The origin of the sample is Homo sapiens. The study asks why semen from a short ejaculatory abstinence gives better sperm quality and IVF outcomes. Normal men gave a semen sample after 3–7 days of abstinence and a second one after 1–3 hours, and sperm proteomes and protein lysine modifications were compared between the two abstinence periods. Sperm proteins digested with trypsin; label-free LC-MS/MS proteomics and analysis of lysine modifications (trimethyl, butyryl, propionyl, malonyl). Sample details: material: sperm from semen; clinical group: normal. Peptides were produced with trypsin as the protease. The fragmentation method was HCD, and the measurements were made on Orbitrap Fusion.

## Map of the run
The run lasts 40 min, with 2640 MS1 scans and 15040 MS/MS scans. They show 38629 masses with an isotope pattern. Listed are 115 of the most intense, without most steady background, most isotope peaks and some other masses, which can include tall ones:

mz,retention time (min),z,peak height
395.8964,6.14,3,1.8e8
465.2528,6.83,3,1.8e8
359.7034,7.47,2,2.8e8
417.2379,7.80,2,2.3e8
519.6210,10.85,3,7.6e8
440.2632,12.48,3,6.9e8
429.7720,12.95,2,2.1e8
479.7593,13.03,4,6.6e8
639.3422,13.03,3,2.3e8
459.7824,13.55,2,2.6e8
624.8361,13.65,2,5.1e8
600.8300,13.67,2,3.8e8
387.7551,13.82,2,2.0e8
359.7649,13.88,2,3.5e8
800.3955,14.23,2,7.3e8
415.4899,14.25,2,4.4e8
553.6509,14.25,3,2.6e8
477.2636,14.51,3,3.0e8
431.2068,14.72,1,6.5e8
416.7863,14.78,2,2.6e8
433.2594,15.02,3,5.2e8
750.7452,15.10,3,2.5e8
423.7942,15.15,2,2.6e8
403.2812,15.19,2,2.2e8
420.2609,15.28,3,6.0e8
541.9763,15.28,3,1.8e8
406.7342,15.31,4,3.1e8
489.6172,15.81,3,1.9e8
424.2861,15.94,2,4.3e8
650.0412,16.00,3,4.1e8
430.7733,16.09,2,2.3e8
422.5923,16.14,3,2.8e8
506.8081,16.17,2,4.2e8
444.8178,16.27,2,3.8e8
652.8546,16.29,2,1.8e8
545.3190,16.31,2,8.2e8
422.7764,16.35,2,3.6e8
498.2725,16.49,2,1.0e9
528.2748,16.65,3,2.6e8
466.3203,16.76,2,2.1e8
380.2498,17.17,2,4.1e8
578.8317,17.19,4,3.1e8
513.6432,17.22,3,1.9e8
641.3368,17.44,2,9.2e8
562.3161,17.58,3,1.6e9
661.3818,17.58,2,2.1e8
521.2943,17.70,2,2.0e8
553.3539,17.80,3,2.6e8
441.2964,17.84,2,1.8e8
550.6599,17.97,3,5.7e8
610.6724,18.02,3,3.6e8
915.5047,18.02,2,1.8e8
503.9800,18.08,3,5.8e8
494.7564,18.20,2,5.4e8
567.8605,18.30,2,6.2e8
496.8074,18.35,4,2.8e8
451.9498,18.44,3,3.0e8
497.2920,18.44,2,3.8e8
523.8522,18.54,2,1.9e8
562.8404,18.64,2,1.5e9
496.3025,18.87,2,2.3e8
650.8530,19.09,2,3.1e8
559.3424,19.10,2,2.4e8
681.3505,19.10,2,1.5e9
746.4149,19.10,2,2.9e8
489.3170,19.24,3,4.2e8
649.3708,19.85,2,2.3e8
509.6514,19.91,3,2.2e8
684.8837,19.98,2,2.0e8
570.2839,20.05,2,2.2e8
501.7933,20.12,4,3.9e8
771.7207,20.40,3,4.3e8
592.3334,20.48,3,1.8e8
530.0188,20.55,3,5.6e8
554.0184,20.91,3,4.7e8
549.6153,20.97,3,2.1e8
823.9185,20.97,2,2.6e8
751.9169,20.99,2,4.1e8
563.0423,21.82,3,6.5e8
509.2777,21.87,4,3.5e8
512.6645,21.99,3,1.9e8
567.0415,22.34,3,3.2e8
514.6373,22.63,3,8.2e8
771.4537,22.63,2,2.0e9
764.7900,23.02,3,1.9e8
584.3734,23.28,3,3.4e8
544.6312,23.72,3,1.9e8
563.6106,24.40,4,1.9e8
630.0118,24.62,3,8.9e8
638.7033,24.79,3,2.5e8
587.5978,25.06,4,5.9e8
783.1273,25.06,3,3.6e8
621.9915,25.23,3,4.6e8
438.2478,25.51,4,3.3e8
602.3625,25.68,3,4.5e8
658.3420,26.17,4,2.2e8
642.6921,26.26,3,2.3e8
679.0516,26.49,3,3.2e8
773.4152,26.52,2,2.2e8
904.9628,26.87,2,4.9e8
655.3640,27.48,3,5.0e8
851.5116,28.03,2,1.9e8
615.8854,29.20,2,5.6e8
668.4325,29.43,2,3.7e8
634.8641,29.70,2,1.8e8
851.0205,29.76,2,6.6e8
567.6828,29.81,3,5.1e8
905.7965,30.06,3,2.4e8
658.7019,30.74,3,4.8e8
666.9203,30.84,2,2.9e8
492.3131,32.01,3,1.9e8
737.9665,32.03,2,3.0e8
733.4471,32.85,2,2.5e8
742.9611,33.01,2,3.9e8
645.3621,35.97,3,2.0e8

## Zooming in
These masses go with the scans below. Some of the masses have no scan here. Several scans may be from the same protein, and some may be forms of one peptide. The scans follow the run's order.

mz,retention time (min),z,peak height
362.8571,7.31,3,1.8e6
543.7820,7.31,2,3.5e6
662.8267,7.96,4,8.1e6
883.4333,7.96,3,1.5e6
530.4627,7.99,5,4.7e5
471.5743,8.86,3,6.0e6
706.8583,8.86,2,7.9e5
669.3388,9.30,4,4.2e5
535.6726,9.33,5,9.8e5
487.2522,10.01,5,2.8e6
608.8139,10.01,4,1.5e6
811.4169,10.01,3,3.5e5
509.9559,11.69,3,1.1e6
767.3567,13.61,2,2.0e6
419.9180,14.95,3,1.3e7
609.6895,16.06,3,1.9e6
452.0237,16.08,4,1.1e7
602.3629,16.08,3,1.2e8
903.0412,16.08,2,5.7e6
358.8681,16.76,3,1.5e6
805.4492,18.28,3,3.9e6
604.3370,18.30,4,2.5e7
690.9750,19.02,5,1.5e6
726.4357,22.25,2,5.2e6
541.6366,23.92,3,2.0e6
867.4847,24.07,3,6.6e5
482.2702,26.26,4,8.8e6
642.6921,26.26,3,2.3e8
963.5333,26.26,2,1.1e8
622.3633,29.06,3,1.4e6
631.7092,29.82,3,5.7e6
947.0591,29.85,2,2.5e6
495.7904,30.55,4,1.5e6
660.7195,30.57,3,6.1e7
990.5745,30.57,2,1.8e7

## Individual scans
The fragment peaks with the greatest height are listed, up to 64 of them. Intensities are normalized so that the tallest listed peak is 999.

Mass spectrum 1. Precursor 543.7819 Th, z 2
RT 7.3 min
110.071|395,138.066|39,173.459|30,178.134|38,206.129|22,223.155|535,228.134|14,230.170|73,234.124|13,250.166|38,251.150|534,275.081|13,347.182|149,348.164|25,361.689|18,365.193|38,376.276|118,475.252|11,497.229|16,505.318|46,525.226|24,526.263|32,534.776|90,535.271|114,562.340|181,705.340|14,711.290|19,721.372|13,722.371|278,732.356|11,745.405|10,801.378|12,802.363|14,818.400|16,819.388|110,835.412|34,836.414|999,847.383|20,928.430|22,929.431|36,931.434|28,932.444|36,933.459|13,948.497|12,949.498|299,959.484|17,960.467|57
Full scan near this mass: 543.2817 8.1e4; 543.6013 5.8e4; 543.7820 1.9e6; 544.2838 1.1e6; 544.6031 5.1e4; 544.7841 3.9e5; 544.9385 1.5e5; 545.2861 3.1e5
Matched peaks:
836.414 y5
223.155 a2
251.150 b2
110.071 immonium H
949.498 y6
722.371 y4
562.340 y3
347.182 b3-18
376.276 y1
535.271 precursor-17^2+
819.388 y5-17
534.776 precursor-18^2+
230.170 whole tag
505.318 y2
365.193 b3
348.164 b3-17
525.226 b4
711.290 b6
361.689 y4^2+
497.229 a4
818.400 y5-18
228.134 int LN
705.340 y4-17
275.081 int NC(cam)
475.252 y6^2+
Potential peptides: {"HLNC(cam)GEK(tmt)": "almost certain"}
From: Semenogelin-2 (SEMG2, Q02383)

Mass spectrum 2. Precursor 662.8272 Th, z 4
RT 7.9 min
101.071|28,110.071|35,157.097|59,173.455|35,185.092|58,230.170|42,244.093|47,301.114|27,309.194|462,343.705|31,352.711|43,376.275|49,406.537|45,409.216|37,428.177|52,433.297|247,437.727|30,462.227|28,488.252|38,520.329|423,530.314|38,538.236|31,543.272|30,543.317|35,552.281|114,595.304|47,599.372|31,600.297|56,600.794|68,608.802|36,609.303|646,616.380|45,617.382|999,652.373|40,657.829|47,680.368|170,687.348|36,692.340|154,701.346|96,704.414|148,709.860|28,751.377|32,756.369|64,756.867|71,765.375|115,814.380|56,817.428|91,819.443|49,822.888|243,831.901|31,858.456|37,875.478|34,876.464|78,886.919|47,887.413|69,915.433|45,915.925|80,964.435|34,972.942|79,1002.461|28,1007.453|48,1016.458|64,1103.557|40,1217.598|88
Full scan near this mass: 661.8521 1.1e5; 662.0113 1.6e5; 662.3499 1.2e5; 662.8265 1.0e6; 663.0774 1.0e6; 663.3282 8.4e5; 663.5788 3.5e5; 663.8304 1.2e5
Matched peaks:
617.382 y4
609.303 b10^2+
309.194 y4^2+
520.329 y3
433.297 y2
822.888 b14^2+
680.368 b5
692.340 b12-18^2+
704.414 y5
765.375 b13^2+
552.281 b9^2+
701.346 b12^2+
817.428 b6
1217.598 b10
972.942 b17^2+
876.464 y7
756.867 b13-17^2+
887.413 b15^2+ 13C
600.794 b10-17^2+
1016.458 b18^2+
756.369 b13-18^2+
157.097 int PS-28
185.092 int PS
600.297 b10-18^2+
814.380 b14-17^2+
428.177 int PSQD
376.275 y1
819.443 y6
1007.453 b18-18^2+
886.919 b15^2+
657.829 b11^2+
244.093 int QD
915.433 b16^2+
406.537 b10^3+
352.711 y5^2+
230.170 whole tag
652.373 a5
1103.557 b9
488.252 b8^2+
858.456 y7-18
409.216 b6^2+
110.071 immonium H
964.435 b17-17^2+
343.705 y5-18^2+
599.372 y4-18
543.272 b9-18^2+
437.727 b7^2+
101.071 immonium Q
301.114 int DQG
Potential peptides: {"(tmt)-GGQAHHGTQNPSQDQGN(deam)SPSGK(tmt)": "almost certain"}
From: Semenogelin-2 (SEMG2, Q02383)

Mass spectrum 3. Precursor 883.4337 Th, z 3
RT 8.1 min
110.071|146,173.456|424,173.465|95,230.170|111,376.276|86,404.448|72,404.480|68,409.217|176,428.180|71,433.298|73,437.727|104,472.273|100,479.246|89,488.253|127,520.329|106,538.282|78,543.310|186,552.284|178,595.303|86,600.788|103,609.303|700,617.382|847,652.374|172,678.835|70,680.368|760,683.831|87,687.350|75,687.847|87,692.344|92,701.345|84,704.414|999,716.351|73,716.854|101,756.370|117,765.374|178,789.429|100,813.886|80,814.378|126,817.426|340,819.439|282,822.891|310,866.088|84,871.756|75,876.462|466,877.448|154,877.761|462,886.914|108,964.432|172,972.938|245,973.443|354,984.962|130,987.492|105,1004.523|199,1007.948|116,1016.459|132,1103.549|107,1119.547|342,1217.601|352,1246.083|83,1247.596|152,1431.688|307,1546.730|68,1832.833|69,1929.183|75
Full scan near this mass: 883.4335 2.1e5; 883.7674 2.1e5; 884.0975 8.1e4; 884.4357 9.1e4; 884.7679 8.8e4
Same neutral mass as scan 2, at another charge and at about the same time. Shared peaks include that scan's b18^2+, y1, y2, y3, y4, y5, y6 and y7.
Matched peaks:
704.414 y5
617.382 y4
680.368 b5
609.303 b10^2+
876.462 y7
877.761 precursor-17^3+
973.443 b17^2+ 13C
1217.601 b10
1119.547 y9
817.426 b6
822.891 b14^2+
1431.688 y12
819.439 y6
972.938 b17^2+
1004.523 y8
543.310 b4
552.284 b9^2+
765.374 b13^2+
409.217 b6^2+
964.432 b17-17^2+
652.374 a5
1247.596 y10
110.071 immonium H
1016.459 b18^2+
984.962 y17^2+
488.253 b8^2+
814.378 b14-17^2+
756.370 b13-18^2+
1007.948 b18-17^2+
230.170 whole tag
886.914 b15^2+
1103.549 b9
520.329 y3
987.492 y8-17
437.727 b7^2+
600.788 b10-17^2+
716.854 y12^2+ 13C
472.273 b3
789.429 a6
692.344 b12-18^2+
479.246 b8-18^2+
376.276 y1
701.345 b12^2+
813.886 b14-18^2+
716.351 y12^2+
433.298 y2
428.180 int PSQD
Potential peptides: {"(tmt)-GGQAHHGTQNPSQDQGN(deam)SPSGK(tmt)": "almost certain"}
From: Semenogelin-2 (SEMG2, Q02383)

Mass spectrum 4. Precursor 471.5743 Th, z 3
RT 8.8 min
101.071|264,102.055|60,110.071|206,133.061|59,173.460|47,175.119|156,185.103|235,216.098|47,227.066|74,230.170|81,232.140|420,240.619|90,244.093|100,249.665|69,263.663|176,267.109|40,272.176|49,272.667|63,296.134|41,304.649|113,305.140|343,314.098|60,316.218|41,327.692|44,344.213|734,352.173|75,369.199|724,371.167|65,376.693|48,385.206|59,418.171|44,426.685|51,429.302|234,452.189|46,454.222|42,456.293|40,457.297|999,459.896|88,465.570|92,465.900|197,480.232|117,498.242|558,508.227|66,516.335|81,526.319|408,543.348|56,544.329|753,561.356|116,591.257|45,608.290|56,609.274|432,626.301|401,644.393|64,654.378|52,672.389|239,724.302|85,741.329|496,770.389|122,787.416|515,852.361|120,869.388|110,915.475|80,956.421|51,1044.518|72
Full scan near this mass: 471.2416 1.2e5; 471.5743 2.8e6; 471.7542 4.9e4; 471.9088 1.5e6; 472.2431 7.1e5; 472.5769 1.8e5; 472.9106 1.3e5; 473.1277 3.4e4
Matched peaks:
457.297 b2
544.329 b3
344.213 b1
369.199 y3
498.242 y4
787.416 b5
741.329 y6
609.274 y5-17
232.140 y2
526.319 b3-18
626.301 y5
305.140 y5-17^2+
101.071 immonium Q
672.389 b4
185.103 y3^2+
429.302 a2
110.071 immonium H
465.900 precursor-17^3+
175.119 y1
770.389 b5-17
852.361 y7-17
480.232 y4-18
304.649 y5-18^2+
869.388 y7
244.093 int QD
465.570 precursor-18^3+
240.619 y4-18^2+
724.302 y6-17
516.335 a3
230.170 whole tag
915.475 b6
352.173 y3-17
1044.518 b7
371.167 y6^2+
644.393 a4
102.055 immonium E
608.290 y5-18
654.378 b4-18
956.421 y8
426.685 y7-17^2+
216.098 int SQ
452.189 int QEHG
316.218 a1
267.109 int EH
Potential peptides: {"(tmt)-NLSQDQEHGR": "almost certain"}
From: Semenogelin-2 (SEMG2, Q02383)

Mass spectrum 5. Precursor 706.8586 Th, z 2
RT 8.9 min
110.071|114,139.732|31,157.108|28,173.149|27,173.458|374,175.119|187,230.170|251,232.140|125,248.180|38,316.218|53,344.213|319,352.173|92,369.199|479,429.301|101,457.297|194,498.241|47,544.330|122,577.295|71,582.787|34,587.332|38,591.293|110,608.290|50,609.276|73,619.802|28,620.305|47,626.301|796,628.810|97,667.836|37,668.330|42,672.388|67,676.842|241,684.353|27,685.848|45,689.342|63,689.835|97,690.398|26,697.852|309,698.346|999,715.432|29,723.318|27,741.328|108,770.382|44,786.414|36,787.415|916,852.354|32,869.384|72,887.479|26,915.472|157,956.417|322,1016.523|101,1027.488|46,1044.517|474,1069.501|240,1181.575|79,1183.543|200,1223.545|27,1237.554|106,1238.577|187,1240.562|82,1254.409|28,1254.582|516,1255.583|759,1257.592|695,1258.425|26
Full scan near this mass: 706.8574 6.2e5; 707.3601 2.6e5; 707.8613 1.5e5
Same neutral mass as scan 4, at another charge and at about the same time. Shared peaks include scan 4's y1, y2, y3, y4, y5, y6, y7 and y8.
Matched peaks:
698.346 precursor-17^2+
787.415 b5
626.301 y5
369.199 y3
1044.517 b7
956.417 y8
344.213 b1
697.852 precursor-18^2+
230.170 whole tag
1069.501 y9
457.297 b2
175.119 y1
915.472 b6
232.140 y2
544.330 b3
110.071 immonium H
591.293 b8^2+
741.328 y6
429.301 a2
1016.523 a7
352.173 y3-17
1181.575 b8
609.276 y5-17
869.384 y7
672.388 b4
316.218 a1
608.290 y5-18
498.241 y4
1027.488 b7-17
770.382 b5-17
852.354 y7-17
157.108 y1-18
619.802 b9^2+
723.318 y6-18
887.479 a6
Potential peptides: {"(tmt)-NLSQDQEHGR": "almost certain"}
From: Semenogelin-2 (SEMG2, Q02383)

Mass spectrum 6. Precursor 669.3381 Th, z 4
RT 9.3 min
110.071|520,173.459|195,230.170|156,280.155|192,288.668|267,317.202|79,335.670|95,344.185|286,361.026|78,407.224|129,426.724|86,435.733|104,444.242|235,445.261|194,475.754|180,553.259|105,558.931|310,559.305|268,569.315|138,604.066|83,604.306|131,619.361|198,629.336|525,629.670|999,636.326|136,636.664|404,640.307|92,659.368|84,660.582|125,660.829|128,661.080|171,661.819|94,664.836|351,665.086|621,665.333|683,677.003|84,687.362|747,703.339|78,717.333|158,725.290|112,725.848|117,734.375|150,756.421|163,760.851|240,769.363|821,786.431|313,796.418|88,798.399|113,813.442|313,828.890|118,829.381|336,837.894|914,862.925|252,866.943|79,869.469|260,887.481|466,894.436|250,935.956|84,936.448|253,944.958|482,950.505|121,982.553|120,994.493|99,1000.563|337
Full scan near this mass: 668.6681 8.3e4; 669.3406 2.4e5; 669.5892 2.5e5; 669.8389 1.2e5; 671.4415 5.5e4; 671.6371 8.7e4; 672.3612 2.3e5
Matched peaks:
837.894 y12^2+
769.363 y11^2+
687.362 b4
665.333 precursor-17^4+ 13C
665.086 precursor-17^4+
110.071 immonium H
944.958 y14^2+
887.481 b6
664.836 precursor-18^4+
1000.563 b7
829.381 y12-17^2+
786.431 b5
813.442 y5
558.931 y12^3+
559.305 b3
869.469 b6-18
936.448 y14-17^2+
862.925 b13^2+
894.436 y13^2+
760.851 y11-17^2+
619.361 y3
445.261 b2
475.754 y6^2+
756.421 y4
717.333 y10-17^2+
230.170 whole tag
734.375 b11^2+
569.315 b8^2+
604.306 y8^2+
407.224 y5^2+
950.505 y6
982.553 b7-18
828.890 y12-18^2+
725.848 y10^2+
798.399 b12^2+
994.493 y15^2+
661.819 y9^2+
640.307 b15^3+
796.418 y5-17
659.368 a4
935.956 y14-18^2+
317.202 b1
Potential peptides: {"(tmt)-SQNQVTIHSQDQEHGHK(tmt)EN": "almost certain"}
From: Semenogelin-2 (SEMG2, Q02383)

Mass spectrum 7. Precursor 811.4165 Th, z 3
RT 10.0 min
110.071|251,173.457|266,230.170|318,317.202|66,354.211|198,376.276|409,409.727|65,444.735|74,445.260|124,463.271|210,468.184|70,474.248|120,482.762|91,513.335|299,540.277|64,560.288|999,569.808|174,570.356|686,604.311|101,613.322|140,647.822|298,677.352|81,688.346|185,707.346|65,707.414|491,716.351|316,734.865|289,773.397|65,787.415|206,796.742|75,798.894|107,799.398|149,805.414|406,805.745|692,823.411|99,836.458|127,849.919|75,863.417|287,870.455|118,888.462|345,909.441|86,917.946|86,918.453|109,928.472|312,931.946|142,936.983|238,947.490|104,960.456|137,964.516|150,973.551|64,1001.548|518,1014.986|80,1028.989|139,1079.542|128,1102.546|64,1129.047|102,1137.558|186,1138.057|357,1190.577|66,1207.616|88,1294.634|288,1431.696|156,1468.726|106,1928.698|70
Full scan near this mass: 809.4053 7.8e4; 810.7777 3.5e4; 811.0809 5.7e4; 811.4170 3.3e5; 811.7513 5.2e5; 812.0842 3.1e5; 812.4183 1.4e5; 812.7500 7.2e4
Against scan 6, this peptide measures about 242.10 Da lighter. Shared peaks include that scan's b1 and b2. Shifted by that mass, divided by the ion's charge: scan 6's b11^2+ to 613.322 (b9^2+ here), b12^2+ to 677.352 (b10^2+ here).
Matched peaks:
560.288 b3
805.745 precursor-17^3+
570.356 y3
1001.548 b7
707.414 y4
376.276 y1
805.414 precursor-18^3+
888.462 b6
230.170 whole tag
716.351 y10^2+
928.472 y14-17^2+
513.335 y2
647.822 y9^2+
734.865 b11^2+
1294.634 y9
863.417 b13^2+
110.071 immonium H
936.983 y14^2+
787.415 b5
354.211 y4^2+
688.346 b4
569.808 b8^2+
1431.696 y10
964.516 y6
799.398 b12^2+ 13C
931.946 b14^2+
613.322 b9^2+
1028.989 b16^2+
960.456 b15^2+
1079.542 y7
836.458 y5
445.260 b2
474.248 y6-17^2+
870.455 b6-18
798.894 b12^2+
1468.726 b11
947.490 y6-17
604.311 y8^2+
823.411 y12^2+
482.762 y6^2+
677.352 b10^2+
468.184 int HSQD
1190.577 y8-17
317.202 b1
707.346 y10-18^2+
409.727 y5-18^2+
973.551 a7
540.277 y7^2+
Potential peptides: {"(tmt)-SQN(deam)QVTIHSQDQEHGHK(tmt)": "almost certain"}
From: Semenogelin-2 (SEMG2, Q02383)

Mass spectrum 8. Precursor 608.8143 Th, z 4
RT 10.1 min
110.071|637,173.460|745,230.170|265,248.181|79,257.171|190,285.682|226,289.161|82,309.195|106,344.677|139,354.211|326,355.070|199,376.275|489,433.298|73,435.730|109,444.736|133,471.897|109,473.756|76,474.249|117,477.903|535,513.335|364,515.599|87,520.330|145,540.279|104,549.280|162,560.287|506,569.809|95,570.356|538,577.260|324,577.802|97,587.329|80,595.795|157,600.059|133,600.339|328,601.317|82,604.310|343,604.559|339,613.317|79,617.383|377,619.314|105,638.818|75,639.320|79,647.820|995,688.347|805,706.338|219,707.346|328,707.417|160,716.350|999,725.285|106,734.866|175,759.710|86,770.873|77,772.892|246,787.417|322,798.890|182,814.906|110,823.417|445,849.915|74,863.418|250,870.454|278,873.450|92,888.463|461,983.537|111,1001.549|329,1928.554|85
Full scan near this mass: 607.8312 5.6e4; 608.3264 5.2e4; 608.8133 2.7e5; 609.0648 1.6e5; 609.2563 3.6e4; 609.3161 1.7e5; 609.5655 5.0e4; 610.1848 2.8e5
The same neutral mass as scan 7, at another charge and at about the same time. Recurring here: that scan's y3, y4, y4^2+, y7^2+, y8^2+, y9^2+, y10^2+ and y12^2+.
Matched peaks:
716.350 y10^2+
647.820 y9^2+
688.347 b4
110.071 immonium H
570.356 y3
477.903 y10^3+
560.287 b3
376.275 y1
888.463 b6
823.417 y12^2+
513.335 y2
604.310 y8^2+
604.559 precursor-17^4+
1001.549 b7
707.346 y10-18^2+
354.211 y4^2+
787.417 b5
870.454 b6-18
230.170 whole tag
863.418 b13^2+
772.892 y11^2+
285.682 y3^2+
257.171 y2^2+
798.890 b12^2+
734.866 b11^2+
549.280 y12^3+
707.417 y4
595.795 y8-17^2+
474.249 y6-17^2+
983.537 b7-18
814.906 y12-17^2+
540.279 y7^2+
569.809 b8^2+
515.599 y11^3+
613.317 b9^2+
639.320 y9-18^2+ 13C
473.756 y6-18^2+
638.818 y9-18^2+
Potential peptides: {"(tmt)-SQN(deam)QVTIHSQDQEHGHK(tmt)": "highly likely", "(tmt)-SQ(deam)NQVTIHSQDQEHGHK(tmt)": "less likely"}
The peaks do not settle the modification site.
From: Semenogelin-2 (SEMG2, Q02383)

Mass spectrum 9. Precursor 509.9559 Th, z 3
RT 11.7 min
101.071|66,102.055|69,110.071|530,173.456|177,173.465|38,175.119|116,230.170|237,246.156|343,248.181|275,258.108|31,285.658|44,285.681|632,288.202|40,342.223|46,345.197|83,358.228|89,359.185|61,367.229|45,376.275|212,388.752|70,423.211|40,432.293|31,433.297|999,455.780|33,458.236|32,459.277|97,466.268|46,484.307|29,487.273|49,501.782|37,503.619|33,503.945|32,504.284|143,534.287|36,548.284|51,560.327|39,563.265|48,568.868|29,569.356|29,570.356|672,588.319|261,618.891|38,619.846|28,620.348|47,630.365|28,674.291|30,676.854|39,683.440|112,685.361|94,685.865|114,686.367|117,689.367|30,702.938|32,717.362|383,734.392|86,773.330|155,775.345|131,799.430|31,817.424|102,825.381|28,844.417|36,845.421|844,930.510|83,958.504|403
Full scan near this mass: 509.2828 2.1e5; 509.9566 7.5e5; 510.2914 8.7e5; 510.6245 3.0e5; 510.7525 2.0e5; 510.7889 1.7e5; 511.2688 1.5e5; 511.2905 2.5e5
Matched peaks:
433.297 y2
845.421 b5
570.356 y3
285.681 y3^2+
110.071 immonium H
958.504 b6
717.362 b4
588.319 b3
230.170 whole tag
376.275 y1
504.284 precursor-17^3+
683.440 y4
817.424 a5
459.277 b2
358.228 b1
930.510 a6
102.055 immonium E
101.071 immonium Q
548.284 b7^2+
342.223 y4^2+
560.327 a3
258.108 int EQ
689.367 a4
Potential peptides: {"(tmt)-QTEEQIHGK(tmt)": "almost certain"}
From: Semenogelin-2 (SEMG2, Q02383)

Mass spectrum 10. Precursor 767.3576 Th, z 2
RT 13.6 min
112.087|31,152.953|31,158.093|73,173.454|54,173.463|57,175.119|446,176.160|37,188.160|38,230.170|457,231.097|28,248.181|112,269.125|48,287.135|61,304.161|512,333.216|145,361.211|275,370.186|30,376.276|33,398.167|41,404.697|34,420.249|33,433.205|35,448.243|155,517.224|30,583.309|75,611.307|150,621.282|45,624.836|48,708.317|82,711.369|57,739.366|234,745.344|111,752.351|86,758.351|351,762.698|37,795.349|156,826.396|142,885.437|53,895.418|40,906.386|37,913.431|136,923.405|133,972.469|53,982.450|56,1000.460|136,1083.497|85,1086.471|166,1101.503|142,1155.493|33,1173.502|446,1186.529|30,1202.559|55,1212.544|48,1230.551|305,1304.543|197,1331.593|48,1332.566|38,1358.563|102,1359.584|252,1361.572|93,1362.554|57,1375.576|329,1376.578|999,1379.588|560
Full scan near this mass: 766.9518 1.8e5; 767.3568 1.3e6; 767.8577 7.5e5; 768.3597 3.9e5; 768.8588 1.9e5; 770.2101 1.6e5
Matched peaks:
304.161 y2
230.170 whole tag
1173.502 y10
175.119 y1
758.351 precursor-18^2+
1230.551 b9
361.211 b1
1359.584 b10
739.366 b4
1086.471 y9
795.349 y7
448.243 b2
611.307 b3
333.216 a1
826.396 b5
1101.503 b8
1000.460 b7
913.431 b6
923.405 y8
1083.497 b8-18
708.317 y6
583.309 a3
158.093 y1-17
287.135 y2-17
711.369 a4
982.450 b7-18
1202.559 a9
885.437 a6
972.469 a7
1212.544 b9-18
1331.593 a10
621.282 y5
895.418 b6-18
906.386 y8-17
433.205 y3
1155.493 y10-18
420.249 a2
112.087 immonium R-17
517.224 y4-17
231.097 int TE
Potential peptides: {"(tmt)-MSYQSSSTEER": "almost certain"}
From: Semenogelin-2 (SEMG2, Q02383)

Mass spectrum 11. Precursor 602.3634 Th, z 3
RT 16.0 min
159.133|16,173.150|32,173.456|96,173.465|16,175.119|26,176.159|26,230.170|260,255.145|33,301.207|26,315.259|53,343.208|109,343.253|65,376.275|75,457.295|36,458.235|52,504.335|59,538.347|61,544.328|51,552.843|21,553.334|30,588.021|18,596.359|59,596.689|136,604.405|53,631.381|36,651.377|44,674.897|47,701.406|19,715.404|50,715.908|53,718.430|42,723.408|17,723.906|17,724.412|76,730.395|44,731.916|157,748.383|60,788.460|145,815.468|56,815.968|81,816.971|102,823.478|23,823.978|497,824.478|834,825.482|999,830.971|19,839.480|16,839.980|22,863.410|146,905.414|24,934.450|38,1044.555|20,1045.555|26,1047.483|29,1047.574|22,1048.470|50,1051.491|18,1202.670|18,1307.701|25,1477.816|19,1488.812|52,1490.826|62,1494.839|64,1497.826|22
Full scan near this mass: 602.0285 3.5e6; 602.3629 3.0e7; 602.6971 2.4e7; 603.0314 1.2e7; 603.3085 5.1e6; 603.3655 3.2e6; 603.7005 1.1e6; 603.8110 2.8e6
Matched peaks:
230.170 whole tag
731.916 y9^2+
596.689 precursor-17^3+
376.275 y1
343.253 b1
538.347 y5^2+
504.335 y2
596.359 precursor-18^3+
315.259 a1
715.908 b9^2+ 13C
544.328 b3
715.404 b9^2+
674.897 y8^2+
730.395 b5
651.377 b8^2+
718.430 y4
631.381 y7^2+
457.295 b2
701.406 y4-17
1202.670 b7
723.906 y9-17^2+ 13C
723.408 y9-17^2+
Potential peptides: {"(tmt)-LNSGEK(tmt)DVQK(tmt)": "almost certain"}
From: Semenogelin-2 (SEMG2, Q02383)

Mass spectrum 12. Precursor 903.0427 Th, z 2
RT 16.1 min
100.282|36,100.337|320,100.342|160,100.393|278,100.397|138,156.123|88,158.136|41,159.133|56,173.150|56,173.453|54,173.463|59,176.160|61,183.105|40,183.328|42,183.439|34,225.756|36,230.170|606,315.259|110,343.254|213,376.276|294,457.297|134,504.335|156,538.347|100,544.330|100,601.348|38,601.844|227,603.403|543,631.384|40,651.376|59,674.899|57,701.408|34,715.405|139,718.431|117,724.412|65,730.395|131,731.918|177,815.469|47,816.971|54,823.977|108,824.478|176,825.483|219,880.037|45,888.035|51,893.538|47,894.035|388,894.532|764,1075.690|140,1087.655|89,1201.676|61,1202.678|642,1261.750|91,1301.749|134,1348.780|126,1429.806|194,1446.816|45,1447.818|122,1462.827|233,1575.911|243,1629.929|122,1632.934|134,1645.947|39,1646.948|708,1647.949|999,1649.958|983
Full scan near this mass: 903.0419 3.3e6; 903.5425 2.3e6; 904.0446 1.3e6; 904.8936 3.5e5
The same neutral mass as scan 11, in a different charge state and at about the same time. Recurring here: scan 11's b9^2+, y1, y2, y4, y5^2+, y7^2+, y8^2+ and y9^2+.
Matched peaks:
894.532 precursor-17^2+
1202.678 b7
230.170 whole tag
603.403 y3
894.035 precursor-18^2+
376.276 y1
1462.827 y9
601.844 b7^2+
343.254 b1
1429.806 b9
731.918 y9^2+
504.335 y2
1075.690 y5
715.405 b9^2+
457.297 b2
1301.749 b8
730.395 b5
1348.780 y8
718.431 y4
315.259 a1
538.347 y5^2+
544.330 b3
1261.750 y7
1087.655 b6
651.376 b8^2+
674.899 y8^2+
631.384 y7^2+
601.348 b4
701.408 y4-17
Potential peptides: {"(tmt)-LNSGEK(tmt)DVQK(tmt)": "almost certain"}
From: Semenogelin-2 (SEMG2, Q02383)

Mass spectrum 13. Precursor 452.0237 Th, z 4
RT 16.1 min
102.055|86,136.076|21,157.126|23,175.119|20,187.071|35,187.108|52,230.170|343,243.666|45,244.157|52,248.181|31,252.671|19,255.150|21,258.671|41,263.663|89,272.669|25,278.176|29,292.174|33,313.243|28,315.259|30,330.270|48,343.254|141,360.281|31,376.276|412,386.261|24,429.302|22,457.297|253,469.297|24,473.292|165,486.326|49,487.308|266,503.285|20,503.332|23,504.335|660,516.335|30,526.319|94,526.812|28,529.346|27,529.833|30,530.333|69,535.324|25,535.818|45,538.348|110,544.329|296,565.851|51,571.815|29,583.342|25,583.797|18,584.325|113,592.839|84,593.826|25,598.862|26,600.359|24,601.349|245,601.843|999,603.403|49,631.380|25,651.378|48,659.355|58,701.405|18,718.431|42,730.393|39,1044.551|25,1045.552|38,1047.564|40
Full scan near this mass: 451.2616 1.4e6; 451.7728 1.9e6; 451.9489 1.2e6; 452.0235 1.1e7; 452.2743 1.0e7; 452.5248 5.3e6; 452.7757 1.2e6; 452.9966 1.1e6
The same neutral mass as scan 11, at another charge and at about the same time. Shared peaks include scan 11's b3, b5, b8^2+, y1, y2, y4, y5^2+ and y7^2+.
Matched peaks:
601.843 b7^2+
504.335 y2
376.276 y1
230.170 whole tag
544.329 b3
487.308 y2-17
457.297 b2
601.349 b4
473.292 int K(tmt)D
343.254 b1
584.325 b4-17
538.348 y5^2+
526.319 b3-18
102.055 immonium E
592.839 b7-18^2+
659.355 int GEK(tmt)D
244.157 y2-17^2+
486.326 y2-18
603.403 y3
651.378 b8^2+
535.818 b6-17^2+
718.431 y4
730.393 b5
187.071 int GE
315.259 a1
529.833 y5-17^2+
516.335 a3
529.346 y5-18^2+
583.342 b4-18
535.324 b6-18^2+
631.380 y7^2+
429.302 a2
252.671 y2^2+
701.405 y4-17
Potential peptides: {"(tmt)-LNSGEK(tmt)DVQK(tmt)": "almost certain"}
From: Semenogelin-2 (SEMG2, Q02383)

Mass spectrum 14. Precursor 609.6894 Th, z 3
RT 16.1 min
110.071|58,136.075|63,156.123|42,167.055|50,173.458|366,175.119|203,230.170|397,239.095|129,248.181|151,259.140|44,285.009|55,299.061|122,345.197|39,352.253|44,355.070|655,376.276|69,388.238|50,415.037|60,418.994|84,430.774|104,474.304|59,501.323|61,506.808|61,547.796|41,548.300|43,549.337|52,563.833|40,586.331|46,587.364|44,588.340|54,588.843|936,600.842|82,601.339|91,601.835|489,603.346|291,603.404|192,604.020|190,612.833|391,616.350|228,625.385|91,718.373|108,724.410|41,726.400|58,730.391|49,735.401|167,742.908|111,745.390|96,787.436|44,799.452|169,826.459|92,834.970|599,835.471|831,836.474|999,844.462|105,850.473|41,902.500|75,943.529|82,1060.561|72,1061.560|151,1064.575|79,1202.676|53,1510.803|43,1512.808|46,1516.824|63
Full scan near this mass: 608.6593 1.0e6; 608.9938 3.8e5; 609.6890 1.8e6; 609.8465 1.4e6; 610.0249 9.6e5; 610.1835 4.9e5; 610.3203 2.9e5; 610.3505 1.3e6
Matched peaks:
230.170 whole tag
612.833 b7^2+
603.404 y3
604.020 precursor-17^3+
742.908 y9^2+
376.276 y1
726.400 b9^2+
549.337 y5^2+
730.391 b5
Potential peptides: {"(tmt)-LNSGEK(tmt)DVQK(tmt) with a sodium ion in place of a proton (+21.982 Da) (unlocalised)": "about even"}
From: Semenogelin-2 (SEMG2, Q02383), if the peptide is right

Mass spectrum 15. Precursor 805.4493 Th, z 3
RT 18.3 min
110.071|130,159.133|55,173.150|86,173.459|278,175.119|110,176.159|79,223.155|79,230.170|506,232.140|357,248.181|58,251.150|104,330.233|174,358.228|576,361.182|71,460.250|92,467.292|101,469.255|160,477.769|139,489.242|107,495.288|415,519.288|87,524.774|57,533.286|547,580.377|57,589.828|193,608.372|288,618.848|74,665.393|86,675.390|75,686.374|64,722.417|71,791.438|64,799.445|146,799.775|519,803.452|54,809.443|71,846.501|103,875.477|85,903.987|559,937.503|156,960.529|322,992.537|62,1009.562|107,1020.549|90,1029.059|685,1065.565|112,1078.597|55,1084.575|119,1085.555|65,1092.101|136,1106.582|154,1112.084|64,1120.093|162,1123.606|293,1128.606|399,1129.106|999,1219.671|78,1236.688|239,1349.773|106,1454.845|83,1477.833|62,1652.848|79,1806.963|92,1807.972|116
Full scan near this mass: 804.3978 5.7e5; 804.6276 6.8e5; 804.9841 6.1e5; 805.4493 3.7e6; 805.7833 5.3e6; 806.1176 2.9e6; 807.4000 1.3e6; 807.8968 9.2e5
Matched peaks:
1029.059 y16^2+
358.228 b1
903.987 y14^2+
533.286 b8^2+
799.775 precursor-17^3+
230.170 whole tag
495.288 b2
232.140 y2
960.529 y15^2+
1123.606 y7
608.372 b3
1236.688 y8
589.828 b9^2+
330.233 a1
469.255 b7^2+
937.503 b7
1106.582 y7-17
799.445 precursor-18^3+
1092.101 b15^2+
110.071 immonium H
1807.972 y14 13C
1065.565 b8
175.119 y1
1009.562 y6
489.242 y4
1349.773 y9
251.150 int HL
846.501 y5
467.292 a2
460.250 b7-18^2+
1806.963 y14
1020.549 y16-17^2+
665.393 b4
875.477 y13^2+
223.155 int HL-28
1219.671 y8-17
675.390 y9^2+
618.848 y8^2+
722.417 b5
361.182 y3
809.443 b6
686.374 y16^3+
791.438 b6-18
1477.833 y10
992.537 y6-17
580.377 a3
524.774 b8-17^2+
803.452 y11^2+
Potential peptides: {"(tmt)-QHLGGSQQLLNYK(tmt)QEGR": "almost certain"}
From: Semenogelin-2 (SEMG2, Q02383)

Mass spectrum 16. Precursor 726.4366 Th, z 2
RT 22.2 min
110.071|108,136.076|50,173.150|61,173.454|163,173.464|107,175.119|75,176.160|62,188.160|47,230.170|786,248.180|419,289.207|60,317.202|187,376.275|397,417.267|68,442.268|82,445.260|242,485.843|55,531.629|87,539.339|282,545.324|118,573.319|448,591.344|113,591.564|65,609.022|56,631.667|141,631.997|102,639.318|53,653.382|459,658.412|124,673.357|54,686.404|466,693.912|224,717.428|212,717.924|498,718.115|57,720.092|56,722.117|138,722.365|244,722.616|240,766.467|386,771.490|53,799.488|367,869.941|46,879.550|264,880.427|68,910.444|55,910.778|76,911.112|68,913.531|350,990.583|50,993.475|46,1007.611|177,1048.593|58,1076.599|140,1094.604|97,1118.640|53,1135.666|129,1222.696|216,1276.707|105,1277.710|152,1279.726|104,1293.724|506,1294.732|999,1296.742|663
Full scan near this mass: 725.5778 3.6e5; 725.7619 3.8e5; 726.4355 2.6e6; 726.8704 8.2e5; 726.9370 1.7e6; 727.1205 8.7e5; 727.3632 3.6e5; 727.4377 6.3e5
Matched peaks:
230.170 whole tag
717.924 precursor-17^2+
686.404 b4
653.382 y3
573.319 b3
376.275 y1
766.467 y4
799.488 b5
913.531 b6
539.339 y2
879.550 y5
445.260 b2
717.428 precursor-18^2+
317.202 b1
1007.611 y6
1076.599 b7
1135.666 y7
658.412 a4
545.324 a3
417.267 a2
289.207 a1
1048.593 a7
771.490 a5
1118.640 y7-17
990.583 y6-17
136.076 immonium Y
Potential peptides: {"(tmt)-SQQLLNYK(tmt)": "almost certain"}
From: Semenogelin-2 (SEMG2, Q02383)

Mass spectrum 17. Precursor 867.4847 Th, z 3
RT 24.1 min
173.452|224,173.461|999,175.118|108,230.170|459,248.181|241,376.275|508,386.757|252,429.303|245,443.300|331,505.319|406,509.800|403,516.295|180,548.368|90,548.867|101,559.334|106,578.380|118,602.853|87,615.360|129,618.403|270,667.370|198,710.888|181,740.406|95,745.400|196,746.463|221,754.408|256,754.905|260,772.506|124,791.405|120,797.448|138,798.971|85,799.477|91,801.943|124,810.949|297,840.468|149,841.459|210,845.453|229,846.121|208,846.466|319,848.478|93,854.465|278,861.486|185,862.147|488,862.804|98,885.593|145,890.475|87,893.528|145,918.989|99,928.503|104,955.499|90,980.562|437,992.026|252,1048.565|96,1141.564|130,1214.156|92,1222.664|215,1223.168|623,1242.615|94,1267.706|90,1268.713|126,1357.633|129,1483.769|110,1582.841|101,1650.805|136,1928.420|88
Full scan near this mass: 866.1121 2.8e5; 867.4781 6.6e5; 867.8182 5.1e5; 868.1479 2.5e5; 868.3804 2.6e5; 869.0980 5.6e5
Matched peaks:
376.275 y1
230.170 whole tag
980.562 y6
505.319 y2
509.800 b5^2+
810.949 b11^2+
854.465 b12^2+
618.403 y3
754.905 b10^2+ 13C
754.408 b10^2+
992.026 b14^2+
845.453 b12-18^2+
746.463 y4
667.370 b8^2+
745.400 b10-18^2+
861.486 precursor-18^3+
710.888 b9^2+
893.528 y5
1268.713 y9 13C
801.943 b11-18^2+
1483.769 y11
559.334 b6^2+
1582.841 y12
918.989 b13-18^2+
1048.565 b15^2+
1267.706 y9
602.853 b7^2+
Potential peptides: {"(tmt)-STQK(tmt)DVSQ(deam)SSISFQIEK(tmt)": "almost certain"}
From: Semenogelin-2 (SEMG2, Q02383)

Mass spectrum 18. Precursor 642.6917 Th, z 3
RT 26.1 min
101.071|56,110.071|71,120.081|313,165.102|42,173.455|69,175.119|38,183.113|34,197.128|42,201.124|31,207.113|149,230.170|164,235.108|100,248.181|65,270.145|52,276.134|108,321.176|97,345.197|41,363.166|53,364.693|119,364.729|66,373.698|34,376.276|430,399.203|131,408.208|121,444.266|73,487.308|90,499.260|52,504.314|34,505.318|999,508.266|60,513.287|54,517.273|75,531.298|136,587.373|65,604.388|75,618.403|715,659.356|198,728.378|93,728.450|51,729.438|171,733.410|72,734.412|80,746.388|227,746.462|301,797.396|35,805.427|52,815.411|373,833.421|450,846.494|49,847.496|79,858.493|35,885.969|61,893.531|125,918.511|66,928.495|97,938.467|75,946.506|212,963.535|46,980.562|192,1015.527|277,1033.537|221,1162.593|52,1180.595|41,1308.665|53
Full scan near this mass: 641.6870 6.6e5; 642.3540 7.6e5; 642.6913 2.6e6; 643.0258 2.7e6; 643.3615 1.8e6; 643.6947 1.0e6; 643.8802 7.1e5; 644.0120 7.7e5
Compared with scan 17, this peptide measures about 674.38 Da lighter. Shared peaks include that scan's y1, y2, y3, y4, y5 and y6.
Matched peaks:
505.318 y2
618.403 y3
833.421 b6
376.276 y1
815.411 b6-18
120.081 immonium F
746.462 y4
1015.527 b8-18
746.388 b5
1033.537 b8
946.506 b7
659.356 b4
980.562 y6
729.438 y4-17
230.170 whole tag
207.113 int SF-28
531.298 b3
893.531 y5
276.134 int FQ
235.108 int SF
928.495 b7-18
728.378 b5-18
487.308 y2-18
444.266 b2
364.729 y4-18^2+
918.511 a7
101.071 immonium Q
513.287 b3-18
1308.665 b10
363.166 int SFQ
805.427 a6
1162.593 b9-18
728.450 y4-18
963.535 y6-17
1180.595 b9
345.197 b1
183.113 int SI-18
201.124 int SI
Potential peptides: {"(tmt)-DVSQSSISFQIEK(tmt)": "almost certain"}
From: Semenogelin-2 (SEMG2, Q02383)

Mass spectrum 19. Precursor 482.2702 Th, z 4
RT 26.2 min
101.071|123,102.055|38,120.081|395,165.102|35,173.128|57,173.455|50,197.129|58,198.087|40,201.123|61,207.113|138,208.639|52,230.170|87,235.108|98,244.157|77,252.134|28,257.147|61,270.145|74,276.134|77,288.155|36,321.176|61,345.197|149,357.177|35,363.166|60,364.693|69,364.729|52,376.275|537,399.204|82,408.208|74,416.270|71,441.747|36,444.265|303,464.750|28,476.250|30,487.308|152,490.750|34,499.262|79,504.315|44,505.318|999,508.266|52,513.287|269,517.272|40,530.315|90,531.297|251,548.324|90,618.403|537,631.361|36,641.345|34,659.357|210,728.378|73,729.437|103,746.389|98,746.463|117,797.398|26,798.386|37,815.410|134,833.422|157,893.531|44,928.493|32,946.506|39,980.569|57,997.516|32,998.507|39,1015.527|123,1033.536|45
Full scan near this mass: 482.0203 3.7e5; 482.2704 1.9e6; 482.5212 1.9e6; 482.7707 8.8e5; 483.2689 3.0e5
Same neutral mass as scan 18, at another charge and at about the same time. The peaks in common include scan 18's b7, b8, y1, y2, y3, y4, y5 and y6.
Matched peaks:
505.318 y2
376.275 y1
618.403 y3
120.081 immonium F
444.265 b2
513.287 b3-18
531.297 b3
659.357 b4
833.422 b6
487.308 y2-18
345.197 b1
207.113 int SF-28
815.410 b6-18
1015.527 b8-18
101.071 immonium Q
746.463 y4
729.437 y4-17
746.389 b5
235.108 int SF
230.170 whole tag
244.157 y2-18^2+
276.134 int FQ
270.145 int SSI-18
728.378 b5-18
416.270 a2
201.123 int SI
363.166 int SFQ
980.569 y6
173.128 int SI-28
364.729 y4-18^2+
1033.536 b8
893.531 y5
946.506 b7
102.055 immonium E
631.361 a4
288.155 int SSI
641.345 b4-18
928.493 b7-18
476.250 int ISFQ
Potential peptides: {"(tmt)-DVSQSSISFQIEK(tmt)": "almost certain"}
From: Semenogelin-2 (SEMG2, Q02383)

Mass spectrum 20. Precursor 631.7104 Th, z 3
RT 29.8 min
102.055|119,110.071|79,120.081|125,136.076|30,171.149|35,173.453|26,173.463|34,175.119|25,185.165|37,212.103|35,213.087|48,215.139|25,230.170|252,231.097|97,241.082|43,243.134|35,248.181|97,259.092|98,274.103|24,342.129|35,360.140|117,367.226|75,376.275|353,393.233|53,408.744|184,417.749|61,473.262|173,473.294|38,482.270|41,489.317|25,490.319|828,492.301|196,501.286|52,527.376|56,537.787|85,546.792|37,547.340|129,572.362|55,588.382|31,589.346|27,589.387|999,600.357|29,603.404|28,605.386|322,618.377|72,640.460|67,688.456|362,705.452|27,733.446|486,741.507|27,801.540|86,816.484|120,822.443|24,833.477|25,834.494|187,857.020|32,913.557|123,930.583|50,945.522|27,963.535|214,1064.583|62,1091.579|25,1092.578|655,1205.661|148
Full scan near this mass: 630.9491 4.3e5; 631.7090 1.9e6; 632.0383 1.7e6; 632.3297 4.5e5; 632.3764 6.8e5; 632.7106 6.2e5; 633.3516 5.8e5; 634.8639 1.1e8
Matched peaks:
589.387 y3
490.319 y2
1092.578 b7
733.446 b4
688.456 y4
376.275 y1
605.386 b3
230.170 whole tag
963.535 b6
492.301 b2
834.494 b5
1205.661 b8
913.557 y6-17
816.484 b5-18
102.055 immonium E
360.140 int TEE
259.092 int EE
231.097 int TE
801.540 y5
1064.583 a7
572.362 y3-17
393.233 b1
930.583 y6
213.087 int TE-18
241.082 int EE-18
473.294 y2-17
342.129 int TEE-18
243.134 int EL
136.076 immonium Y
705.452 a4
945.522 b6-18
215.139 int EL-28
Potential peptides: {"(tmt)-YVLQTEELVVNK(tmt)": "almost certain"}
From: Semenogelin-2 (SEMG2, Q02383)

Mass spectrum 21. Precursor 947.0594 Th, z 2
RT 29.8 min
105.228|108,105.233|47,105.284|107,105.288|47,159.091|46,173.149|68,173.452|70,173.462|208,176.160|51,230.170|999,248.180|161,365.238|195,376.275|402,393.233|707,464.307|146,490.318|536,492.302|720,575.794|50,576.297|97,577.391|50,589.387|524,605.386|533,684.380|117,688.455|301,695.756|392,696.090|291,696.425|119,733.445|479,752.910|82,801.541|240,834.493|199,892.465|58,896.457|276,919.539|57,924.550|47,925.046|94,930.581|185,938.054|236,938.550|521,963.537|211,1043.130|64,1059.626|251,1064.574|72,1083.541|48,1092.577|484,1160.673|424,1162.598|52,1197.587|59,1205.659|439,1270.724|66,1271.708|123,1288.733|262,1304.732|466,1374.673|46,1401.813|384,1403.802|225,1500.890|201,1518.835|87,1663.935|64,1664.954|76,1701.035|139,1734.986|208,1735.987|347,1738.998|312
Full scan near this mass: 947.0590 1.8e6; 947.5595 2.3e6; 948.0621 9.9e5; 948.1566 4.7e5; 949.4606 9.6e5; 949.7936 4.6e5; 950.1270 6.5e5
The same neutral mass as scan 20, at another charge and at about the same time. The peaks in common include scan 20's b7, b8, y1, y2, y3, y4, y5 and y6.
Matched peaks:
230.170 whole tag
492.302 b2
393.233 b1
490.318 y2
605.386 b3
589.387 y3
938.550 precursor-17^2+
1092.577 b7
733.445 b4
1304.732 b9
1205.659 b8
1160.673 y8
376.275 y1
1401.813 y10
688.455 y4
1288.733 y9
1059.626 y7
801.541 y5
938.054 precursor-18^2+
1403.802 b10
963.537 b6
1500.890 y11
834.493 b5
365.238 a1
930.581 y6
464.307 a2
1271.708 y9-17
1270.724 y9-18
577.391 a3
Potential peptides: {"(tmt)-YVLQTEELVVNK(tmt)": "almost certain"}
From: Semenogelin-2 (SEMG2, Q02383)

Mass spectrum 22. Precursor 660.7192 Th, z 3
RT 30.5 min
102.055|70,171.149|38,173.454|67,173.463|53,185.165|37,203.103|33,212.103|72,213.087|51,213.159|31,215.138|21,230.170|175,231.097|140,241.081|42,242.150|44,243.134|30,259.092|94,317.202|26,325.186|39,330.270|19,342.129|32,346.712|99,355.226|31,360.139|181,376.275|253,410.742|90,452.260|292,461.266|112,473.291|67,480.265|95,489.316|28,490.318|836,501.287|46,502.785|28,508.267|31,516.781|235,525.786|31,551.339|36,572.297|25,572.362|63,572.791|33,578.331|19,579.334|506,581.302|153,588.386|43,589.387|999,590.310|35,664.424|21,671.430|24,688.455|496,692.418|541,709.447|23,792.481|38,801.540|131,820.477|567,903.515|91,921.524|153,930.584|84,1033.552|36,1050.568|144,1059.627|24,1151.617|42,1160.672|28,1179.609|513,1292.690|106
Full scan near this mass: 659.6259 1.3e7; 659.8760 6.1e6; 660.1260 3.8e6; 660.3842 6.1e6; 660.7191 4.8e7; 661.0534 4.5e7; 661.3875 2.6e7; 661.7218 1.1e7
Relative to scan 20, the neutral mass is about 87.03 Da heavier. Shared peaks include scan 20's y1, y2, y3, y4, y5 and y6. Shifted by that mass: scan 20's b1 to 480.265 (b2 here), b2 to 579.334 (b3 here), b3 to 692.418 (b4 here), b4 to 820.477 (b5 here), b5 to 921.524 (b6 here).
Matched peaks:
589.387 y3
490.318 y2
820.477 b5
692.418 b4
1179.609 b8
579.334 b3
688.455 y4
376.275 y1
360.139 int TEE
230.170 whole tag
921.524 b6
1050.568 b7
231.097 int TE
801.540 y5
1292.690 b9
480.265 b2
259.092 int EE
903.515 b6-18
930.584 y6
102.055 immonium E
473.291 y2-17
572.362 y3-17
213.087 int TE-18
242.150 int LQ
1151.617 a8
241.081 int EE-18
792.481 a5
185.165 int VL-28
551.339 a3
203.103 int TE-28
342.129 int TEE-18
213.159 int VL
243.134 int EL
1160.672 y8
317.202 b1
671.430 y4-17
1059.627 y7
664.424 a4
215.138 int EL-28
Potential peptides: {"(tmt)-SYVLQTEELVVNK(tmt)": "almost certain"}
From: Semenogelin-2 (SEMG2, Q02383)

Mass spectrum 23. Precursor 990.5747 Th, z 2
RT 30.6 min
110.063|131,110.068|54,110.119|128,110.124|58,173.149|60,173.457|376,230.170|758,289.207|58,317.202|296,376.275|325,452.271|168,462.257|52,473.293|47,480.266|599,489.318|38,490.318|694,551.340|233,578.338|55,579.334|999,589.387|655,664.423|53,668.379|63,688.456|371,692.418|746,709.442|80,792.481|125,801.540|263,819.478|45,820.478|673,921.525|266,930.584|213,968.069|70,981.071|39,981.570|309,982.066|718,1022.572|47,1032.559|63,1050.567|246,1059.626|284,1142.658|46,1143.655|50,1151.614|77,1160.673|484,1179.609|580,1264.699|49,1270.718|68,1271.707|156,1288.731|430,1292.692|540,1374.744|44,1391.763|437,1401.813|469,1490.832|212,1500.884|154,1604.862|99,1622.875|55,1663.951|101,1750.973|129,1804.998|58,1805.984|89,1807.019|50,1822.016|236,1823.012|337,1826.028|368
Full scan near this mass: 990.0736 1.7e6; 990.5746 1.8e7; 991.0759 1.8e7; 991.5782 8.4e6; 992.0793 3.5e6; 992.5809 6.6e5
Same neutral mass as scan 22, in a different charge state and at about the same time. The peaks in common include that scan's y1, y2, y3, y4, y5, y6, y7 and y8.
Matched peaks:
579.334 b3
230.170 whole tag
692.418 b4
982.066 precursor-17^2+
490.318 y2
820.478 b5
589.387 y3
480.266 b2
1179.609 b8
1292.692 b9
1160.673 y8
1401.813 y10
1391.763 b10
1288.731 y9
688.456 y4
376.275 y1
981.570 precursor-18^2+
317.202 b1
1059.626 y7
921.525 b6
801.540 y5
1050.567 b7
551.340 a3
930.584 y6
1490.832 b11
452.271 a2
1271.707 y9-17
1500.884 y11
792.481 a5
1663.951 y12
1604.862 b12
1151.614 a8
1270.718 y9-18
1032.559 b7-18
289.207 a1
664.423 a4
462.257 b2-18
1143.655 y8-17
1264.699 a9
1022.572 a7
473.293 y2-17
1142.658 y8-18
1374.744 b10-17
Potential peptides: {"(tmt)-SYVLQTEELVVNK(tmt)": "almost certain"}
From: Semenogelin-2 (SEMG2, Q02383)

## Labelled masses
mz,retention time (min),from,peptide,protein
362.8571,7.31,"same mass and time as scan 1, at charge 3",HLNC(cam)GEK(tmt),SEMG2
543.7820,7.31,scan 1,HLNC(cam)GEK(tmt),SEMG2
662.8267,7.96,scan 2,(tmt)-GGQAHHGTQNPSQDQGN(deam)SPSGK(tmt),SEMG2
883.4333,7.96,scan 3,(tmt)-GGQAHHGTQNPSQDQGN(deam)SPSGK(tmt),SEMG2
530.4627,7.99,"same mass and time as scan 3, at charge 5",(tmt)-GGQAHHGTQNPSQDQGN(deam)SPSGK(tmt),SEMG2
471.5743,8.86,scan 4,(tmt)-NLSQDQEHGR,SEMG2
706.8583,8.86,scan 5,(tmt)-NLSQDQEHGR,SEMG2
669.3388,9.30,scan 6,(tmt)-SQNQVTIHSQDQEHGHK(tmt)EN,SEMG2
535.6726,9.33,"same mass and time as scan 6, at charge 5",(tmt)-SQNQVTIHSQDQEHGHK(tmt)EN,SEMG2
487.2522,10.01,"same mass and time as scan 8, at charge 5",(tmt)-SQN(deam)QVTIHSQDQEHGHK(tmt) (site uncertain),SEMG2
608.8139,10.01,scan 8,(tmt)-SQN(deam)QVTIHSQDQEHGHK(tmt) (site uncertain),SEMG2
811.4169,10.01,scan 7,(tmt)-SQN(deam)QVTIHSQDQEHGHK(tmt),SEMG2
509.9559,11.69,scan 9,(tmt)-QTEEQIHGK(tmt),SEMG2
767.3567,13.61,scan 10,(tmt)-MSYQSSSTEER,SEMG2
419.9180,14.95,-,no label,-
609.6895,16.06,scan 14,"(tmt)-LNSGEK(tmt)DVQK(tmt) and a sodium ion in place of a proton (+21.982 Da), position not fixed by the fragments (only a guess)","SEMG2, if the peptide is right"
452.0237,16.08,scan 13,(tmt)-LNSGEK(tmt)DVQK(tmt),SEMG2
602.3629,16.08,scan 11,(tmt)-LNSGEK(tmt)DVQK(tmt),SEMG2
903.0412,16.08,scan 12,(tmt)-LNSGEK(tmt)DVQK(tmt),SEMG2
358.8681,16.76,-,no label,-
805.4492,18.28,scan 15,(tmt)-QHLGGSQQLLNYK(tmt)QEGR,SEMG2
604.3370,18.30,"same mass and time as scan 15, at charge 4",(tmt)-QHLGGSQQLLNYK(tmt)QEGR,SEMG2
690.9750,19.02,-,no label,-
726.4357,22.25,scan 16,(tmt)-SQQLLNYK(tmt),SEMG2
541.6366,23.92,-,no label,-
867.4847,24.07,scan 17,(tmt)-STQK(tmt)DVSQ(deam)SSISFQIEK(tmt),SEMG2
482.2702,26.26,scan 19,(tmt)-DVSQSSISFQIEK(tmt),SEMG2
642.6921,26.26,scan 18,(tmt)-DVSQSSISFQIEK(tmt),SEMG2
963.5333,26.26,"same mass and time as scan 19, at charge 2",(tmt)-DVSQSSISFQIEK(tmt),SEMG2
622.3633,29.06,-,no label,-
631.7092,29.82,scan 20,(tmt)-YVLQTEELVVNK(tmt),SEMG2
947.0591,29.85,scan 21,(tmt)-YVLQTEELVVNK(tmt),SEMG2
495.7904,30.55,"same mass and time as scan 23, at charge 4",(tmt)-SYVLQTEELVVNK(tmt),SEMG2
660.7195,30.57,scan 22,(tmt)-SYVLQTEELVVNK(tmt),SEMG2
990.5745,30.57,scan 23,(tmt)-SYVLQTEELVVNK(tmt),SEMG2

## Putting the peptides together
- Scans 1, 2, 3, 4, 5, 6, 7, 8, 9, 10, 11, 12, 13, 15, 16, 17, 18, 19, 20, 21, 22 and 23: 14 peptides of Semenogelin-2 (SEMG2, Q02383). These scans cover residues 98-114, 132-153, 193-205, 272-281, 326-344, 357-363, 377-385, 418-427, 466-476 and 484-500 of its 582 residues. Scan 14 may belong here too.